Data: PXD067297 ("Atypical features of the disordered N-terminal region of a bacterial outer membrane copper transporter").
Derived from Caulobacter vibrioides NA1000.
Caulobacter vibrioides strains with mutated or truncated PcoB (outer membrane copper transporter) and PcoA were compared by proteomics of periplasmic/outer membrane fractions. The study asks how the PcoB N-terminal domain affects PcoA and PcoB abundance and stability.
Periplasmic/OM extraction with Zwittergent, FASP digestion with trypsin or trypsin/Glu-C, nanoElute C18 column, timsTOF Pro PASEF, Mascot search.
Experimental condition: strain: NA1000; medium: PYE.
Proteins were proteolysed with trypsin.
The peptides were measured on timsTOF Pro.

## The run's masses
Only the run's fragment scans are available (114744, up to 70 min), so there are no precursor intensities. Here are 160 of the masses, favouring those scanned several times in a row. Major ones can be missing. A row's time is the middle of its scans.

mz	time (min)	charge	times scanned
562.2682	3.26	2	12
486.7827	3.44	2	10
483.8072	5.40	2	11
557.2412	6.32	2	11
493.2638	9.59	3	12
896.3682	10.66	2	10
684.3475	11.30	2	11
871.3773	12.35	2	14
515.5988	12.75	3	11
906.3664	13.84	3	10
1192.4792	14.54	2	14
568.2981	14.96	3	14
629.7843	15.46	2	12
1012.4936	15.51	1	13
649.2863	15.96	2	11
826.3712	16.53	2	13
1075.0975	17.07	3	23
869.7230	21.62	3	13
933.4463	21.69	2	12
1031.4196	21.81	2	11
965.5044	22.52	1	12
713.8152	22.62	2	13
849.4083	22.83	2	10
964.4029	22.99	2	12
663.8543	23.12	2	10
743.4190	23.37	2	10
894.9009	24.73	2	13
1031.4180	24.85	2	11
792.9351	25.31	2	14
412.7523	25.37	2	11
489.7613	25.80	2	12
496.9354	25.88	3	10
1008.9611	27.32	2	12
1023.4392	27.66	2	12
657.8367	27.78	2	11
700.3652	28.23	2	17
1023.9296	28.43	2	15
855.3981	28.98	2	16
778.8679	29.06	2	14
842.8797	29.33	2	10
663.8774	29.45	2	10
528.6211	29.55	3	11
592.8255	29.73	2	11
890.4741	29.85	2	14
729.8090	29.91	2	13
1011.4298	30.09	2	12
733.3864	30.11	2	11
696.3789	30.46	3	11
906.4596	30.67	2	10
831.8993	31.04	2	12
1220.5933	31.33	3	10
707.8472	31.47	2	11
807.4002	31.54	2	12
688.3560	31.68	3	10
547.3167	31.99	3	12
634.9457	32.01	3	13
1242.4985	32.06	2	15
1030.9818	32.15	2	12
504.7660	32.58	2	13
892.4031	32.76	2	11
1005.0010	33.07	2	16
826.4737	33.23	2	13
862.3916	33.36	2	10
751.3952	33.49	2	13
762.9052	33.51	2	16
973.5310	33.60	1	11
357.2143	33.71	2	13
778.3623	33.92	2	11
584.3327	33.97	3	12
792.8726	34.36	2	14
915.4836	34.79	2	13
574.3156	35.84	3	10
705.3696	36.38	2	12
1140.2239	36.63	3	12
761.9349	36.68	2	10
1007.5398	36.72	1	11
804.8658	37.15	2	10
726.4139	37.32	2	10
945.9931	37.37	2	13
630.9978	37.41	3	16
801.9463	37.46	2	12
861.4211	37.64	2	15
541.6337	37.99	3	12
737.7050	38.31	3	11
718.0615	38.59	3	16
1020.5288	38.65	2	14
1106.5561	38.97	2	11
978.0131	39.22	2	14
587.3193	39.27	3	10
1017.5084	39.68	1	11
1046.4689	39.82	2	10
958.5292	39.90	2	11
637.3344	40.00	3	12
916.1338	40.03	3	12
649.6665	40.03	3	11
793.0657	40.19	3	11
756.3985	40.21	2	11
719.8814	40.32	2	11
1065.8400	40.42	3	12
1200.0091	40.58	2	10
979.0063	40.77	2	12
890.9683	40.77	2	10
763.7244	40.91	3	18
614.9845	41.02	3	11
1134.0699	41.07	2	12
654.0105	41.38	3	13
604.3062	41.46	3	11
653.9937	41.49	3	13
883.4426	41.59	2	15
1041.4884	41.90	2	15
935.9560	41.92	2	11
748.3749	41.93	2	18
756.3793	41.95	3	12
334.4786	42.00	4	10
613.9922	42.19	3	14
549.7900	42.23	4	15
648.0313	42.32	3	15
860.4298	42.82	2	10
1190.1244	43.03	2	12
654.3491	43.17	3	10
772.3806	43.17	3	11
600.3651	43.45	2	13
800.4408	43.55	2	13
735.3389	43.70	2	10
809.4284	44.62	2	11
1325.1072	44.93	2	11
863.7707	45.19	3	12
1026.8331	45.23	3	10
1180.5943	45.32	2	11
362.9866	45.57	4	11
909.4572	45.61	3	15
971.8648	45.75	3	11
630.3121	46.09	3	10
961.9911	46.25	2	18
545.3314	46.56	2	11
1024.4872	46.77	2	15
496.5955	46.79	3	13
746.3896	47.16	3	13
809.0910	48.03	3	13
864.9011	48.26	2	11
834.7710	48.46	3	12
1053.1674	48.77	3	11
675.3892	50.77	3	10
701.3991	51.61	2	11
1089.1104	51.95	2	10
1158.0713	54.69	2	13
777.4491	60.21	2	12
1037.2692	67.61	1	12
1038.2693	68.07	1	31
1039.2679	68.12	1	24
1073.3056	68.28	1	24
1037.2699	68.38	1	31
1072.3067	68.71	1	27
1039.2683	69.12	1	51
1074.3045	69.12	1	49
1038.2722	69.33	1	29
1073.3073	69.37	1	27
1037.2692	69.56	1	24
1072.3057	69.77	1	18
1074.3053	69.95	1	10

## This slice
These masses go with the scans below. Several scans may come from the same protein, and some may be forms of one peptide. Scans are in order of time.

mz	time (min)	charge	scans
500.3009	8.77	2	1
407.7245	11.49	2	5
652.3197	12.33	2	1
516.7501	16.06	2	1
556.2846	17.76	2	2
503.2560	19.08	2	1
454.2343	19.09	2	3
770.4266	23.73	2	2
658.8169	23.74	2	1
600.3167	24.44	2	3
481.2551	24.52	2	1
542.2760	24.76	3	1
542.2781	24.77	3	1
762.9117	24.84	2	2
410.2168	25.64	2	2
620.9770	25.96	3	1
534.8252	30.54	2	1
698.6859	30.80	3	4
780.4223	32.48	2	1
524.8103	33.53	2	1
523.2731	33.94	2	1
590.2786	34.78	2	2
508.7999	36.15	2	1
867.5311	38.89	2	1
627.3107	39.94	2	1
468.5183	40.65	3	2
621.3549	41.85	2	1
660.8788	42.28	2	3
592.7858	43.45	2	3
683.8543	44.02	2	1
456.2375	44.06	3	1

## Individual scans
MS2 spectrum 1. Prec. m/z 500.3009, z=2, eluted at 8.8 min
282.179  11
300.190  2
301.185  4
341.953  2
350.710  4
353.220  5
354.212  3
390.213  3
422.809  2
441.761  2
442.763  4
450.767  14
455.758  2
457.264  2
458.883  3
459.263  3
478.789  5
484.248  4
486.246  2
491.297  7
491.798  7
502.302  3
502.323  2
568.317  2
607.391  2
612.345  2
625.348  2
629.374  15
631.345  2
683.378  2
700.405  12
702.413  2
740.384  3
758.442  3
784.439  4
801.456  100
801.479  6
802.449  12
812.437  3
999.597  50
Annotated peaks:
282.18  b3-18
300.19  b3
301.19  int(TAK)
350.71  y6(2+)
353.22  b4-18
354.21  b7-17(2+)
441.76  y8-18(2+)
450.77  y8(2+)
484.25  y4-17
491.30  precursor-18(2+)
491.80  precursor-18(2+) M+1
612.35  y5-17
629.37  y5
683.38  y6-17
700.41  y6
784.44  y7-17
801.46  y7
999.60  precursor
What it could be:
#1 VVTAKPQTR (99%)
Source protein: Lysophospholipase L2 (CCNA_01808, A0A0H3C897)

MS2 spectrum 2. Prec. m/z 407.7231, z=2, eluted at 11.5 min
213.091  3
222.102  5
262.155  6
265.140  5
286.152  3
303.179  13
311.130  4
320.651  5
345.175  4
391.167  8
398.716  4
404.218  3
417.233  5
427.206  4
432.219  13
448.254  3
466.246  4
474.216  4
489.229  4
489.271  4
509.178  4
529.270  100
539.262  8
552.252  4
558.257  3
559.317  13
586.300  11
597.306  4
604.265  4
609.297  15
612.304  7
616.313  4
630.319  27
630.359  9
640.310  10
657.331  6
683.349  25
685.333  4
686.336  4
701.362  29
Annotated peaks:
265.14  y4(2+)
286.15  y2-17
303.18  y2
398.72  precursor-18(2+)
432.22  y3
529.27  y4
612.30  y5-18
630.32  y5
683.35  y6-18
701.36  y6
What it could be:
#1 LATPEQR (99%)
Source protein: Gamma-glutamyl phosphate reductase (proA, Q9A2X6)

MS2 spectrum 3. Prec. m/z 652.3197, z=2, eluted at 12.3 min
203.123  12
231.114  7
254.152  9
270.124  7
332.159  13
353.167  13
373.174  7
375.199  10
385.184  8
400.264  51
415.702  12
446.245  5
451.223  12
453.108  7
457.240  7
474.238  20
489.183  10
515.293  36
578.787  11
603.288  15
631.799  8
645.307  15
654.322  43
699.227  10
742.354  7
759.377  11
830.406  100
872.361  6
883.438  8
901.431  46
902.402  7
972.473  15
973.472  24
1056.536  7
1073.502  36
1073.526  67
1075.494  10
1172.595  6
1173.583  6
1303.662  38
Annotated peaks:
203.12  a2
231.11  b2
332.16  b3
385.18  b4-18
400.26  y3
415.70  y7(2+)
446.25  a5
451.22  y8(2+)
474.24  b5
515.29  y4
759.38  y6
830.41  y7
883.44  y8-18
901.43  y8
972.47  y9
1073.53  y10
1172.60  y11
What it could be:
#1 MVTAAAEDDPKR (99%)
Source protein: Protein-L-isoaspartate O-methyltransferase (pcm, B8GX51)

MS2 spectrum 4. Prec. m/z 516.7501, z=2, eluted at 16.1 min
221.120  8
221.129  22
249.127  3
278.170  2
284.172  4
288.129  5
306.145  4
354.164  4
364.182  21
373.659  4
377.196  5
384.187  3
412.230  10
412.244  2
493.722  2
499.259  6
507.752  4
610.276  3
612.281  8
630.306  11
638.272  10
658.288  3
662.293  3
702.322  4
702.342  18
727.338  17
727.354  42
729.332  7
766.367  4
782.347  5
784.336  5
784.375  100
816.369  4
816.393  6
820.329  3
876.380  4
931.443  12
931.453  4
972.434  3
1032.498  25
Annotated peaks:
221.13  a2
249.13  b2
284.17  y2
288.13  b3-18
306.15  b3
364.18  y7(2+)
412.23  y4
499.26  y5
507.75  precursor-18(2+)
630.31  y6
727.35  y7
766.37  y8-18
784.38  y8
931.44  y9
1032.50  precursor
What it could be:
#1 TFGPMSGAHK (99%)
Source protein: Lipid A biosynthesis lauroyl acyltransferase (CCNA_02333, A0A0H3C8T4)

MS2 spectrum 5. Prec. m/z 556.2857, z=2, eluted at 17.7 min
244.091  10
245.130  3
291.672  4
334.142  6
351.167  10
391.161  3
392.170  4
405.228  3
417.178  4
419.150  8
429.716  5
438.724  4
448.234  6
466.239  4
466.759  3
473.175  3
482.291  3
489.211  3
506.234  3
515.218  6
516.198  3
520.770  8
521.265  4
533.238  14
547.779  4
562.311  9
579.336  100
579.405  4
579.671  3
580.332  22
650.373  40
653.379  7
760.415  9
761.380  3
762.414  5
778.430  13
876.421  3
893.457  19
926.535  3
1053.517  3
Annotated peaks:
244.09  int(DQ)
334.14  b3
391.16  int(FDQ)
405.23  int(PGHL)
438.72  y8-17(2+)
482.29  y4
515.22  b5-18
520.77  y9(2+)
533.24  b5
547.78  precursor-17(2+)
562.31  y5-17
579.34  y5
650.37  y6
778.43  y7
876.42  y8-17
893.46  y8
What it could be:
#1 AFDQAPGHLR (99%)
Source protein: GST / metaxin-like protein (CCNA_02396, A0A0H3CAC5)

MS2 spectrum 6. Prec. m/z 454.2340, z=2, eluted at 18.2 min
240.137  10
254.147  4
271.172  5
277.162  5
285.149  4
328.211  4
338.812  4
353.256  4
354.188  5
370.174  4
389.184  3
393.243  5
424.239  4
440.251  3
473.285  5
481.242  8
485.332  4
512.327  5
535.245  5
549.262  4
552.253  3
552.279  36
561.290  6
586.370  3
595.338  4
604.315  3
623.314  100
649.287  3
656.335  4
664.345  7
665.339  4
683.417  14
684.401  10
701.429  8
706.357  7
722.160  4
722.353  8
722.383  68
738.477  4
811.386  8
Annotated peaks:
535.25  y4-17
552.28  y4
623.31  y5
722.38  y6
What it could be:
#1 GQVAFETR (90%)
Source protein: histidine kinase (phyK, A0A0H3CDH4)

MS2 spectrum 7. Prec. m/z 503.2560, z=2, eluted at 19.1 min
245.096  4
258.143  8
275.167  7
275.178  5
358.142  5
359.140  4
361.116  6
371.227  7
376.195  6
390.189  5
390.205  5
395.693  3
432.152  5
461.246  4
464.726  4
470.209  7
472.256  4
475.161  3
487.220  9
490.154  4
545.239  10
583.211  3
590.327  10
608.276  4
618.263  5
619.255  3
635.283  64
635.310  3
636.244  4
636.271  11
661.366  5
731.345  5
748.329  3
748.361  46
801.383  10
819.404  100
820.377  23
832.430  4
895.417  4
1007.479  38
Annotated peaks:
258.14  b3
275.17  y2
361.12  int(MND)
371.23  b4
390.21  y3
487.22  y4-17
618.26  y5-17
635.28  y5
731.35  b7
748.36  y6
801.38  y7-18
819.40  y7
What it could be:
#1 SVALMNDQK (99%)
Source protein: Lipid A biosynthesis lauroyl acyltransferase (CCNA_02333, A0A0H3C8T4)

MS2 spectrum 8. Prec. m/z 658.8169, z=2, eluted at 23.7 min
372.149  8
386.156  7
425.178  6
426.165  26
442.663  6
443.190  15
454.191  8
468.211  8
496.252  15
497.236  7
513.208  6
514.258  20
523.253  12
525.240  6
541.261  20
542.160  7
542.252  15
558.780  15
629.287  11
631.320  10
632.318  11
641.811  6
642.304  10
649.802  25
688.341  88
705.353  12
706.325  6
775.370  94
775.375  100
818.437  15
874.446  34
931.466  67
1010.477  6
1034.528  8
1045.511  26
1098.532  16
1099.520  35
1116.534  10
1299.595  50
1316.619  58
Annotated peaks:
372.15  int(EANG)
425.18  b5-18
426.17  b5-17
443.19  b5
514.26  y10-18(2+)
523.25  y10(2+)
525.24  b6-17
542.25  b6
558.78  y11(2+)
629.29  b7
631.32  y5
649.80  precursor-18(2+)
688.34  y6
775.38  y7
874.45  y8
931.47  y9
1010.48  b11-17
1045.51  y10
1098.53  y11-18
1099.52  y11-17
1116.53  y11
1316.62  precursor
What it could be:
#1 AEANGVSGPMLDR (99%)
Source protein: Gamma-glutamyl phosphate reductase (proA, Q9A2X6)

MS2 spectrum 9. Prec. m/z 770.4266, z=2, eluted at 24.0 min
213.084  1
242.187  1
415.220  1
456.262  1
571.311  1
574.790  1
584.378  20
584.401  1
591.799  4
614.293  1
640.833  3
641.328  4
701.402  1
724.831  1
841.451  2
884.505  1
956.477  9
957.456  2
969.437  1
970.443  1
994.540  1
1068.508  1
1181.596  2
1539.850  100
Annotated peaks:
242.19  y2-18
456.26  b4
584.38  y5
591.80  y11-17(2+)
640.83  b12(2+)
641.33  b6
841.45  b8
956.48  b9
1181.60  b11
1539.85  precursor
What it could be:
#1 ALRDQGVTDPQVLK (90%)
Source protein: Protein-L-isoaspartate O-methyltransferase (pcm, B8GX51)

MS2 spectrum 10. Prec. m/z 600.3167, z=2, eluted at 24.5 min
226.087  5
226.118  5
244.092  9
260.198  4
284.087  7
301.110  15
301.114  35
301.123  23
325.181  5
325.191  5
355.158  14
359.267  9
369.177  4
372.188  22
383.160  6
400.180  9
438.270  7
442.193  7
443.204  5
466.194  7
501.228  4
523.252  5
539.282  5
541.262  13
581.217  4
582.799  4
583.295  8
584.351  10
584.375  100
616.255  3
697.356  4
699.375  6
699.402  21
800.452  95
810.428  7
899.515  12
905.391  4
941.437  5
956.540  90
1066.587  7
Compared with scan 9, this peptide measures about 340.22 Da lighter. Recurring here: that scan's y5. Shifted by that mass: scan 9's b6 to 301.11 (b3 here), b8 to 501.23 (b5 here), b9 to 616.26 (b6 here).
Annotated peaks:
226.12  int(PQ)
244.09  b2
260.20  y2
284.09  b3-17
301.11  b3
359.27  y3
372.19  a4
383.16  b4-17
400.18  b4
438.27  int(PQVL)
442.19  int(TDPQ)
501.23  b5
584.38  y5
616.26  b6
699.40  y6
800.45  y7
899.52  y8
956.54  y9
1066.59  y10-18
What it could be:
#1 DQGVTDPQVLK (99%)
Source protein: Protein-L-isoaspartate O-methyltransferase (pcm, B8GX51)

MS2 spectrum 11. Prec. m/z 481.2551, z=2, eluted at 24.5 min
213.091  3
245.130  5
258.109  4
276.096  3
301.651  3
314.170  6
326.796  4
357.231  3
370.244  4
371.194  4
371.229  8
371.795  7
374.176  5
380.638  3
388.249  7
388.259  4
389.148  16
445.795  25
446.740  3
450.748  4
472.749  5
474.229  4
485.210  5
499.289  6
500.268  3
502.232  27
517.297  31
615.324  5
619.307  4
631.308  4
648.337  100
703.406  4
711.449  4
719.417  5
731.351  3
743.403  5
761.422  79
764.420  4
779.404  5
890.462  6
Annotated peaks:
245.13  int(IM)
258.11  int(EQ)
314.17  b3
370.24  y3-18
371.19  int(EQI)
371.23  y3-17
374.18  int(EIM)
389.15  int(MEQ)
499.29  y4-18
500.27  y4-17
502.23  int(IMEQ)
517.30  y4
631.31  y5-17
648.34  y5
761.42  y6
890.46  y7
What it could be:
#1 AEIMEQIK (99%)
Source protein: UPF0335 protein CCNA_03428 (CCNA_03428, B8H4R9)

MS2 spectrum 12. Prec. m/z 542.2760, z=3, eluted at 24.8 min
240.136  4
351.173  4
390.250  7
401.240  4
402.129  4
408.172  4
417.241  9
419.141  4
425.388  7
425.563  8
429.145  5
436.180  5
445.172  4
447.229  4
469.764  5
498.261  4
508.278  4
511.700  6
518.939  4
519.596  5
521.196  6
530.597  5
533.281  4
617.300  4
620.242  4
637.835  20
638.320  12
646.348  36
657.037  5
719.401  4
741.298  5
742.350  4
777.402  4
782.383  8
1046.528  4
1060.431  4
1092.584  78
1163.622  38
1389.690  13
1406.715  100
Against scan 5, this peptide measures about 513.25 Da heavier. Moved by the same mass, divided by the ion's charge: scan 5's y5 to 1092.58 (y9 here), y6 to 1163.62 (y10 here), y8 to 1406.72 (y12 here), y9(2+) to 777.40 (y13(2+) here).
Annotated peaks:
401.24  y6(2+)
417.24  y3
445.17  b4-17
469.76  y7(2+)
637.84  y11-17(2+)
646.35  y11(2+)
777.40  y13(2+)
1092.58  y9
1163.62  y10
1389.69  y12-17
1406.72  y12
What it could be:
#1 AFDQAPGHLRDELR (99%)
Source protein: GST / metaxin-like protein (CCNA_02396, A0A0H3CAC5)

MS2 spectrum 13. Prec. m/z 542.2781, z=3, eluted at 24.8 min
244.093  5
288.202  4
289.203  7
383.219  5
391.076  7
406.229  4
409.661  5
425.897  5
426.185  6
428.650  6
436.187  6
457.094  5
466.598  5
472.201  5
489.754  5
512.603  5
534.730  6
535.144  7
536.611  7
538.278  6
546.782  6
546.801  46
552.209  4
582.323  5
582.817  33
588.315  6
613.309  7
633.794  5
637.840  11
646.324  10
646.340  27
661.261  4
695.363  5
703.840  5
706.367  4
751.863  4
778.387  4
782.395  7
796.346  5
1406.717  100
Annotated peaks:
244.09  int(DQ)
288.20  y2
489.75  y8-17(2+)
536.61  precursor-17(3+)
538.28  b10-18(2+)
546.80  y9(2+)
582.32  y10(2+)
637.84  y11-17(2+)
646.34  y11(2+)
1406.72  y12
What it could be:
#1 AFDQAPGHLRDELR (90%)
Source protein: GST / metaxin-like protein (CCNA_02396, A0A0H3CAC5)

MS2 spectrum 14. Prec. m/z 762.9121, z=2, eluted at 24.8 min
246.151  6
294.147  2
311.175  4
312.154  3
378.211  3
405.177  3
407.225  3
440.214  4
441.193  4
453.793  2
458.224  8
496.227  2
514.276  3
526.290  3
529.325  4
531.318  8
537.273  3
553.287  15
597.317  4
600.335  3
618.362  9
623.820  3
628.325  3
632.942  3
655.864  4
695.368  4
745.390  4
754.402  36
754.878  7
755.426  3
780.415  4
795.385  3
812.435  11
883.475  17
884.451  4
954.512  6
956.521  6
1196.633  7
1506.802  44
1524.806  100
Annotated peaks:
311.18  b3-18
312.15  b3-17
378.21  y7(2+)
440.21  b4-18
441.19  b4-17
458.22  b4
531.32  y5
553.29  b5-18
600.34  y6-18
618.36  y6
695.37  b7-18
754.40  precursor-17(2+)
755.43  y7
812.44  y8
883.48  y9
954.51  y10
1196.63  y12
1524.81  precursor
What it could be:
#1 QSLELAAGHSATIAR (99%)
Source protein: histidine kinase (phyK, A0A0H3CDH4)

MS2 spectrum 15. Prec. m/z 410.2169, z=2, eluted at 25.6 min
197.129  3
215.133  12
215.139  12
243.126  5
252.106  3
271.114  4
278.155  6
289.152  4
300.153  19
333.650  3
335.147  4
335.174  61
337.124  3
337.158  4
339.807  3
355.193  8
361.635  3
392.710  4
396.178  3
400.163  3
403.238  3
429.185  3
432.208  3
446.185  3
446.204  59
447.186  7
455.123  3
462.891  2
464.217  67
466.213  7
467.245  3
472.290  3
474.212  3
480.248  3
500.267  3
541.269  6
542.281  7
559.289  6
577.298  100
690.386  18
Annotated peaks:
215.14  a2
278.16  y2
289.15  y5(2+)
300.15  int(LEG)
335.17  y3
446.20  y4-18
447.19  y4-17
464.22  y4
467.25  b4-18
542.28  b5
559.29  y5-18
577.30  y5
690.39  y6
What it could be:
#1 ELLEGMK (99%)
Source protein: Lipid A biosynthesis lauroyl acyltransferase (CCNA_02333, A0A0H3C8T4)

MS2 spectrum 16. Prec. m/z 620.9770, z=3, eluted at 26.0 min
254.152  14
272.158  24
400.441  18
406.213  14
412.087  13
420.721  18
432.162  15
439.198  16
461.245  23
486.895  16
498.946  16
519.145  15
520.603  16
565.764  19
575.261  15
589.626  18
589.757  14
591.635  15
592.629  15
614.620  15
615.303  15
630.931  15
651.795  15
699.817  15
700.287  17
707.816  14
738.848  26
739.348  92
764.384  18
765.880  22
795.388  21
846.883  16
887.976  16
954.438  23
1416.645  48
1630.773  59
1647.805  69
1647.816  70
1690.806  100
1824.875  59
Annotated peaks: -
What it could be: none found

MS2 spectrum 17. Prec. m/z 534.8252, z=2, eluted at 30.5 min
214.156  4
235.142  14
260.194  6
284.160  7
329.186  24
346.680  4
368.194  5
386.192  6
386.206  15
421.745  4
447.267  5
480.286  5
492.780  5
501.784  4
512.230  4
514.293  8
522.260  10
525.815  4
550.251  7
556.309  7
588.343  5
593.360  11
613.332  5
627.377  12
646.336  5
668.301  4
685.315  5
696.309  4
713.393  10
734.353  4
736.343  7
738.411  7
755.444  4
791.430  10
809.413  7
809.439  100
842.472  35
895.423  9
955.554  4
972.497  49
Annotated peaks:
368.19  y4-18
386.21  y4
421.75  y8(2+)
514.29  y5
525.82  precursor-18(2+)
627.38  y6
738.41  y7-17
755.44  y7
842.47  y8
955.55  y9
What it could be:
#1 LLSQLKPNGV (99%)
Source protein: Protein-L-isoaspartate O-methyltransferase (pcm, B8GX51)

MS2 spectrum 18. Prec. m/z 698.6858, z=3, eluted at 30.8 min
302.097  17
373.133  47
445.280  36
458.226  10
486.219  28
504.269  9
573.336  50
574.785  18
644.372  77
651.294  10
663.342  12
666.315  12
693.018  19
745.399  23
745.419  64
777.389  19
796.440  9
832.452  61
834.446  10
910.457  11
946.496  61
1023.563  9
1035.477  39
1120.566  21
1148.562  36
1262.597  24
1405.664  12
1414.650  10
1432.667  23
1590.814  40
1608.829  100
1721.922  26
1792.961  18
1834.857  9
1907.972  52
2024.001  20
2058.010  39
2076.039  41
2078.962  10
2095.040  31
Annotated peaks:
302.10  b3
373.13  b4
445.28  y4
458.23  a5
486.22  b5
573.34  y5
574.79  b11(2+)
644.37  y6
663.34  int(PHTDVL)
666.32  b13-18(2+)
693.02  precursor-17(3+)
745.42  y7
832.45  y8
946.50  y9
1035.48  b10
1120.57  a11
1148.56  b11
1262.60  b12
1432.67  b14-18
1590.81  y15-18
1608.83  y15
1721.92  y16
1792.96  y17
1834.86  b18
1907.97  y18
What it could be:
#1 ADDAIPHTDVLNSTAQGQLK (99%)
Source protein: UPF0335 protein CCNA_03428 (CCNA_03428, B8H4R9)

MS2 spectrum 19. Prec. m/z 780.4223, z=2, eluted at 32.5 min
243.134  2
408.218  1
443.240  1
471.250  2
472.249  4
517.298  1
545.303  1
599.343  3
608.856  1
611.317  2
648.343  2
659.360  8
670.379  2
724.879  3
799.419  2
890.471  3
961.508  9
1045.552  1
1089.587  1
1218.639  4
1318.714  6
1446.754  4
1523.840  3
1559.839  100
Relative to scan 11, this peptide measures about 598.33 Da heavier. Recurring here: scan 11's y4, y5 and y7.
Annotated peaks:
243.13  b2
471.25  b4
472.25  y8-18(2+)
517.30  y4
545.30  y9(2+)
599.34  b5
648.34  y5
659.36  y11(2+)
670.38  b6
799.42  b7
890.47  y7
961.51  y8
1089.59  y9
1218.64  y10
1446.75  y12
1559.84  precursor
What it could be:
#1 LEVEKAEIMEQIK (99%)
Source protein: UPF0335 protein CCNA_03428 (CCNA_03428, B8H4R9)

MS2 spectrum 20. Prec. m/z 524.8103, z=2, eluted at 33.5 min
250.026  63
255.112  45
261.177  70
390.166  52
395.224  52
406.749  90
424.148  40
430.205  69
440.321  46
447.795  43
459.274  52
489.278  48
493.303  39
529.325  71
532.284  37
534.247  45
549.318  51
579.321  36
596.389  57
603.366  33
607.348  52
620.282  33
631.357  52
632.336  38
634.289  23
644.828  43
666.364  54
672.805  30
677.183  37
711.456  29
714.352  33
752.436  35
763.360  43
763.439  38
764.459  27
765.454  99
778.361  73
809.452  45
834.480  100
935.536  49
Annotated peaks:
579.32  y4
763.44  y6
834.48  y7
935.54  y8
What it could be:
#1 ITALAQIYR (90%)
Source protein: histidine kinase (phyK, A0A0H3CDH4)

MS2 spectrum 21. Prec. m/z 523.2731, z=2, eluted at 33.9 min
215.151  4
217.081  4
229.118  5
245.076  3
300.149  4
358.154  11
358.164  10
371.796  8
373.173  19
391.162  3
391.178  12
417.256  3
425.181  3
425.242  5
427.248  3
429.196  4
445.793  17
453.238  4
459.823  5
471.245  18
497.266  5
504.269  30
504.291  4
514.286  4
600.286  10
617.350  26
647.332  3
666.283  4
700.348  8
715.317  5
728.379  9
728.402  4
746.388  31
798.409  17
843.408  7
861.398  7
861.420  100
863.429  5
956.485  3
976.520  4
Annotated peaks:
217.08  int(DE-28)
229.12  int(LD)
245.08  int(DE)
373.17  y3-18
391.18  y3
429.20  b4
471.25  int(LDEL)
504.27  y4
617.35  y5
728.38  y6-18
746.39  y6
843.41  y7-18
861.42  y7
956.49  y8-18
What it could be:
#1 ALDELLEDK (99%)
Source protein: GST / metaxin-like protein (CCNA_02396, A0A0H3CAC5)

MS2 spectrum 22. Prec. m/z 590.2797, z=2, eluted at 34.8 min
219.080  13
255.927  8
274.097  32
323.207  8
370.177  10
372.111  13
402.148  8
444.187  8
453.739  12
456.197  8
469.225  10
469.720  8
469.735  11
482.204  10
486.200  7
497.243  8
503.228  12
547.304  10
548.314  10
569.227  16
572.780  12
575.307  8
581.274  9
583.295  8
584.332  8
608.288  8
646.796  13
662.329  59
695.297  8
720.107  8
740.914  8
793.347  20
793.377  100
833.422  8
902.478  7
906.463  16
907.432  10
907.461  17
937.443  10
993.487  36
Annotated peaks:
274.10  b3
453.74  y8(2+)
497.24  y9(2+)
547.30  y5
581.27  precursor-18(2+)
662.33  y6
793.38  y7
906.46  y8
907.46  y8 M+1
993.49  y9
What it could be:
#1 DASLMDSLAEK (99%)
Source protein: histidine kinase (phyK, A0A0H3CDH4)

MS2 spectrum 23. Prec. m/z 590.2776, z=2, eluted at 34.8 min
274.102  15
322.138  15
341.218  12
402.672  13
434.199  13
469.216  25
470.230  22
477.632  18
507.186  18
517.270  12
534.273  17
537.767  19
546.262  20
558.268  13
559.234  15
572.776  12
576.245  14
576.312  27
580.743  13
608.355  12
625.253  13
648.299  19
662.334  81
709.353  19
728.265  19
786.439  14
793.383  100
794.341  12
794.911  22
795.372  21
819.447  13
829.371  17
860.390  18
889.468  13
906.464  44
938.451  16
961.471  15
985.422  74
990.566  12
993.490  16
Same precursor as scan 22 and at about the same time. Recurring here: scan 22's b3, y6, y7, y8 and y9.
Annotated peaks:
274.10  b3
662.33  y6
793.38  y7
906.46  y8
993.49  y9
What it could be:
#1 DASLMDSLAEK (90%)
Source protein: histidine kinase (phyK, A0A0H3CDH4)

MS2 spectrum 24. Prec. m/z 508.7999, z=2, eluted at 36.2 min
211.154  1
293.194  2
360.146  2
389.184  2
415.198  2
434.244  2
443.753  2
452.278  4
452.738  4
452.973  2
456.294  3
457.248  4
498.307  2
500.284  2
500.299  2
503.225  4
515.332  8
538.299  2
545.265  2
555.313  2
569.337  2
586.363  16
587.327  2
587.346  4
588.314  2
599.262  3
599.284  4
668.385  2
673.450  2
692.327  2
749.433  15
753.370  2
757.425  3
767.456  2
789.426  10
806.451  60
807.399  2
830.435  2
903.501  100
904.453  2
Annotated peaks:
389.18  int(PGYA)
498.31  y4-17
500.28  precursor-17(2+)
503.23  int(PGYAN)
515.33  y4
569.34  y5-17
586.36  y5
599.28  b6-17
749.43  y6
789.43  y7-17
806.45  y7
903.50  y8
What it could be:
#1 LPGYANLIR (99%)
Source protein: histidine kinase (phyK, A0A0H3CDH4)

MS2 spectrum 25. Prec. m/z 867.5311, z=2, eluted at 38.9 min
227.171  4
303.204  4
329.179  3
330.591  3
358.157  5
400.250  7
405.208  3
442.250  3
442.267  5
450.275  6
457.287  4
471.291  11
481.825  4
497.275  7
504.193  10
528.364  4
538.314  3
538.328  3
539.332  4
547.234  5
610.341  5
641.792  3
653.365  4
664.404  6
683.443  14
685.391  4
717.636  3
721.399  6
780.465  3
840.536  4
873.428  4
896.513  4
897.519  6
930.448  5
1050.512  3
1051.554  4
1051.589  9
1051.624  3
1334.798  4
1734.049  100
Annotated peaks:
227.17  b2
303.20  y3
400.25  y4
442.27  b4
471.29  y5
538.33  b5-17
683.44  b6
1051.62  b10
1334.80  b13
1734.05  precursor
What it could be:
#1 LLSQLKPN(deam)GVLVAPVGK (60%)
Source protein: Protein-L-isoaspartate O-methyltransferase (pcm, B8GX51), if the peptide is right

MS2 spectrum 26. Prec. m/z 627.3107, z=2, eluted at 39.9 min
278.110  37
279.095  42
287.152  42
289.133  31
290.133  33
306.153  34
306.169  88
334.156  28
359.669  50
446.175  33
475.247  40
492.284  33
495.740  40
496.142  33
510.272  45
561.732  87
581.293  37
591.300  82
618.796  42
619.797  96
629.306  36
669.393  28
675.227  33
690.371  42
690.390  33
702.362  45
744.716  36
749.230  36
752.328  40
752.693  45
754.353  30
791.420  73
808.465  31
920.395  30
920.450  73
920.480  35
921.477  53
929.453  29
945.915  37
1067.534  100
Annotated peaks:
287.15  y5-18(2+)
334.16  b2
591.30  y5
618.80  precursor-17(2+)
690.37  y6
791.42  y7
920.48  y8
1067.53  y9
What it could be:
#1 WFETVSDLTR (99%)
Source protein: Lysophospholipase L2 (CCNA_01808, A0A0H3C897)

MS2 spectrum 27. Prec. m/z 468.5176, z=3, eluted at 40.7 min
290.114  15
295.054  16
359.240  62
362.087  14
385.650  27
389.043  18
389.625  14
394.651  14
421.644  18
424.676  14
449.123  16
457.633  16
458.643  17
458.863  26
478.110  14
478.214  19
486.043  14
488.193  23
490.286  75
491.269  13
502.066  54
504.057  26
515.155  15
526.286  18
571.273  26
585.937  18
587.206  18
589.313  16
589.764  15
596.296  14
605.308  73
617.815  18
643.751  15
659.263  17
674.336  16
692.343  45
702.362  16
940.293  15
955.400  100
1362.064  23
Annotated peaks: -
What it could be: not identified

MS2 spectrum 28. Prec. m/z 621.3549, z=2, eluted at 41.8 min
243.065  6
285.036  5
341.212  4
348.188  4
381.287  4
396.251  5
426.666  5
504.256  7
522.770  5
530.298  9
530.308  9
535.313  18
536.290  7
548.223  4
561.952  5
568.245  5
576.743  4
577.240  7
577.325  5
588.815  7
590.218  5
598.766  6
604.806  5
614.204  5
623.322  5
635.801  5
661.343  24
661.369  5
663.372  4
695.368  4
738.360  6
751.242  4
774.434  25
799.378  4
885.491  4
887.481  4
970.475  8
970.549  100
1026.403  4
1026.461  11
Annotated peaks:
530.31  y5
535.31  y10(2+)
577.33  y11-17(2+)
661.34  y6
774.43  y7
970.55  y9
What it could be:
#1 ATVPVLMLNAGR (90%)
Source protein: Lysophospholipase L2 (CCNA_01808, A0A0H3C897)

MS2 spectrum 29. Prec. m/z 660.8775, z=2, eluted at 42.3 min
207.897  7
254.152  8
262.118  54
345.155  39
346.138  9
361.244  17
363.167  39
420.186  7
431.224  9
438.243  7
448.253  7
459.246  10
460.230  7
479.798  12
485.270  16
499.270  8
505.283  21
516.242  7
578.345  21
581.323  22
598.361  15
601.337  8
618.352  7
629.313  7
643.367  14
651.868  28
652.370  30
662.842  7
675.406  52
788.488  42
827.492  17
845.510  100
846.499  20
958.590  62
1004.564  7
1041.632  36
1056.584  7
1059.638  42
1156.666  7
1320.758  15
Annotated peaks:
262.12  b2
345.16  b3-18
346.14  b3-17
361.24  y3
363.17  b3
479.80  y9(2+)
516.24  b5-17
578.35  y11-18(2+)
651.87  precursor-18(2+)
652.37  precursor-17(2+)
675.41  y6
788.49  y7
827.49  y8-18
845.51  y8
958.59  y9
1041.63  y10-18
1059.64  y10
1156.67  y11-17
1320.76  precursor
What it could be:
#1 FNTLGLTNVITK (99%)
Source protein: Protein-L-isoaspartate O-methyltransferase (pcm, B8GX51)

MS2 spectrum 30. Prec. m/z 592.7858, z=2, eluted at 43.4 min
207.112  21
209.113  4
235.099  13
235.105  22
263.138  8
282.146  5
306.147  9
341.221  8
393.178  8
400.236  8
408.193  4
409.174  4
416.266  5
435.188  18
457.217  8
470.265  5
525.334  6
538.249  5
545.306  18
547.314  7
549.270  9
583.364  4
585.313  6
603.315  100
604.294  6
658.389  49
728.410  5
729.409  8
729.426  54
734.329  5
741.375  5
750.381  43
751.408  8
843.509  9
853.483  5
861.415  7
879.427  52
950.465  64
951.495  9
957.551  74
Annotated peaks:
207.11  a2
235.11  b2
306.15  b3
393.18  y3
435.19  b4
549.27  y9(2+)
585.31  y5-18
603.32  y5
750.38  y6
861.42  y7-18
879.43  y7
950.47  y8
What it could be:
#1 SFAEFPLMDK (99%)
Source protein: Lipid A biosynthesis lauroyl acyltransferase (CCNA_02333, A0A0H3C8T4)
Likely interfering peptide: LINLALEQLR (2+, m/z 591.86): b3 341.22, y4 545.31, y5 658.39, y6 729.43

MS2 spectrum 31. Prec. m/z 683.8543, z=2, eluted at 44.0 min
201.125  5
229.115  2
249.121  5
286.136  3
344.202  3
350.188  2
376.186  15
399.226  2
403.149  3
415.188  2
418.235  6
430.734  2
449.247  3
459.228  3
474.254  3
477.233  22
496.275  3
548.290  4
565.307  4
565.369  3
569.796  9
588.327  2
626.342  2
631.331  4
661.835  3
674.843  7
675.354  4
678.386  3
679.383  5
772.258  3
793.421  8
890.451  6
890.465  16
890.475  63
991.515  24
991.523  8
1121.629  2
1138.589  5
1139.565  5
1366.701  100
Annotated peaks:
201.13  a2
229.12  b2
249.12  int(FT)
376.19  b3
418.24  y3
459.23  b4-18
477.23  b4
548.29  y4-17
565.31  y4
569.80  y9(2+)
626.34  y10(2+)
674.84  precursor-18(2+)
678.39  y5
793.42  y6
890.48  y7
991.52  y8
1138.59  y9
1366.70  precursor
What it could be:
#1 DLFTPDLFKDR (99%)
Source protein: Protein-L-isoaspartate O-methyltransferase (pcm, B8GX51)

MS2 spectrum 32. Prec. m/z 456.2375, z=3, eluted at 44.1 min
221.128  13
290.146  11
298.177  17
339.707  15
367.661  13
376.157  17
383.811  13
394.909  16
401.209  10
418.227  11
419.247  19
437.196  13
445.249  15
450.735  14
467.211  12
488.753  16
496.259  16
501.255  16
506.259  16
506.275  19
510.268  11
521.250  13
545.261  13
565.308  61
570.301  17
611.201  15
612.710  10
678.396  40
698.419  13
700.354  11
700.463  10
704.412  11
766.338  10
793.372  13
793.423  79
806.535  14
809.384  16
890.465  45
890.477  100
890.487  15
The same neutral mass as scan 31, at another charge and at about the same time. Recurring here: that scan's y4, y5, y6 and y7.
Annotated peaks:
290.15  y2
565.31  y4
678.40  y5
793.42  y6
890.48  y7
What it could be:
#1 DLFTPDLFKDR (99%)
Source protein: Protein-L-isoaspartate O-methyltransferase (pcm, B8GX51)

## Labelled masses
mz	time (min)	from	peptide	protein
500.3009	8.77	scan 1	VVTAKPQTR	Lysophospholipase L2 (A0A0H3C897)
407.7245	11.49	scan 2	LATPEQR	proA
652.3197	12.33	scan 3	MVTAAAEDDPKR	pcm
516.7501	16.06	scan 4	TFGPMSGAHK	Lipid A biosynthesis lauroyl acyltransferase (A0A0H3C8T4)
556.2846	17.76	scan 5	AFDQAPGHLR	GST / metaxin-like protein (A0A0H3CAC5)
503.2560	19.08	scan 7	SVALMNDQK	Lipid A biosynthesis lauroyl acyltransferase (A0A0H3C8T4)
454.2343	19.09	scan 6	GQVAFETR	phyK
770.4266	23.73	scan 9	ALRDQGVTDPQVLK	pcm
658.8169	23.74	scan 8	AEANGVSGPMLDR	proA
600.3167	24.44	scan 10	DQGVTDPQVLK	pcm
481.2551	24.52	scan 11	AEIMEQIK	CCNA_03428
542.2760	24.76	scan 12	AFDQAPGHLRDELR	GST / metaxin-like protein (A0A0H3CAC5)
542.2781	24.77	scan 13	AFDQAPGHLRDELR	GST / metaxin-like protein (A0A0H3CAC5)
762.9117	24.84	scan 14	QSLELAAGHSATIAR	phyK
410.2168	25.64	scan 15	ELLEGMK	Lipid A biosynthesis lauroyl acyltransferase (A0A0H3C8T4)
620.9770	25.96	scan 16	unknown	-
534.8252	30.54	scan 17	LLSQLKPNGV	pcm
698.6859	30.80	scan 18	ADDAIPHTDVLNSTAQGQLK	CCNA_03428
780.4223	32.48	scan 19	LEVEKAEIMEQIK	CCNA_03428
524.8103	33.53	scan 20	ITALAQIYR	phyK
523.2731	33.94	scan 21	ALDELLEDK	GST / metaxin-like protein (A0A0H3CAC5)
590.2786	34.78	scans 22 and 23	DASLMDSLAEK	phyK
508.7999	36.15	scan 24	LPGYANLIR	phyK
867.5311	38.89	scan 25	LLSQLKPN(deam)GVLVAPVGK (uncertain)	pcm, if the peptide is right
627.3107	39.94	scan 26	WFETVSDLTR	Lysophospholipase L2 (A0A0H3C897)
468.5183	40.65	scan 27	unknown	-
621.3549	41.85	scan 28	ATVPVLMLNAGR	Lysophospholipase L2 (A0A0H3C897)
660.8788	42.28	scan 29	FNTLGLTNVITK	pcm
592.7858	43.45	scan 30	SFAEFPLMDK	Lipid A biosynthesis lauroyl acyltransferase (A0A0H3C8T4)
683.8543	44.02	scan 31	DLFTPDLFKDR	pcm
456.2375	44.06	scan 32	DLFTPDLFKDR	pcm

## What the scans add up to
- Scans 1, 26 and 28: 3 peptides of Lysophospholipase L2 (CCNA_01808, A0A0H3C897). These scans cover residues 90-99, 279-290 and 293-301 of its 358 residues.
- Scans 2 and 8: 2 peptides of Gamma-glutamyl phosphate reductase (proA, Q9A2X6). These scans cover residues 17-23 and 52-64 of its 413 residues.
- Scans 3, 9, 10, 17, 29, 31 and 32: 6 peptides of Protein-L-isoaspartate O-methyltransferase (pcm, B8GX51). These scans cover residues 22-35, 43-53, 127-138 and 156-177 of its 222 residues. Scan 25 may belong here too.
- Scans 4, 7, 15 and 30: 4 peptides of Lipid A biosynthesis lauroyl acyltransferase (CCNA_02333, A0A0H3C8T4). These scans cover residues 46-55, 87-96, 184-190 and 194-202 of its 314 residues.
- Scans 5, 12, 13 and 21: 3 peptides of GST / metaxin-like protein (CCNA_02396, A0A0H3CAC5). These scans cover residues 122-135 and 169-177 of its 242 residues.
- Scans 6, 14, 20, 22, 23 and 24: 5 peptides of histidine kinase (phyK, A0A0H3CDH4). These scans cover residues 51-65, 98-106, 352-362, 407-415 and 539-546 of its 567 residues.
- Scans 11, 18 and 19: 3 peptides of UPF0335 protein CCNA_03428 (CCNA_03428, B8H4R9). These scans cover residues 2-21 and 30-42 of its 89 residues.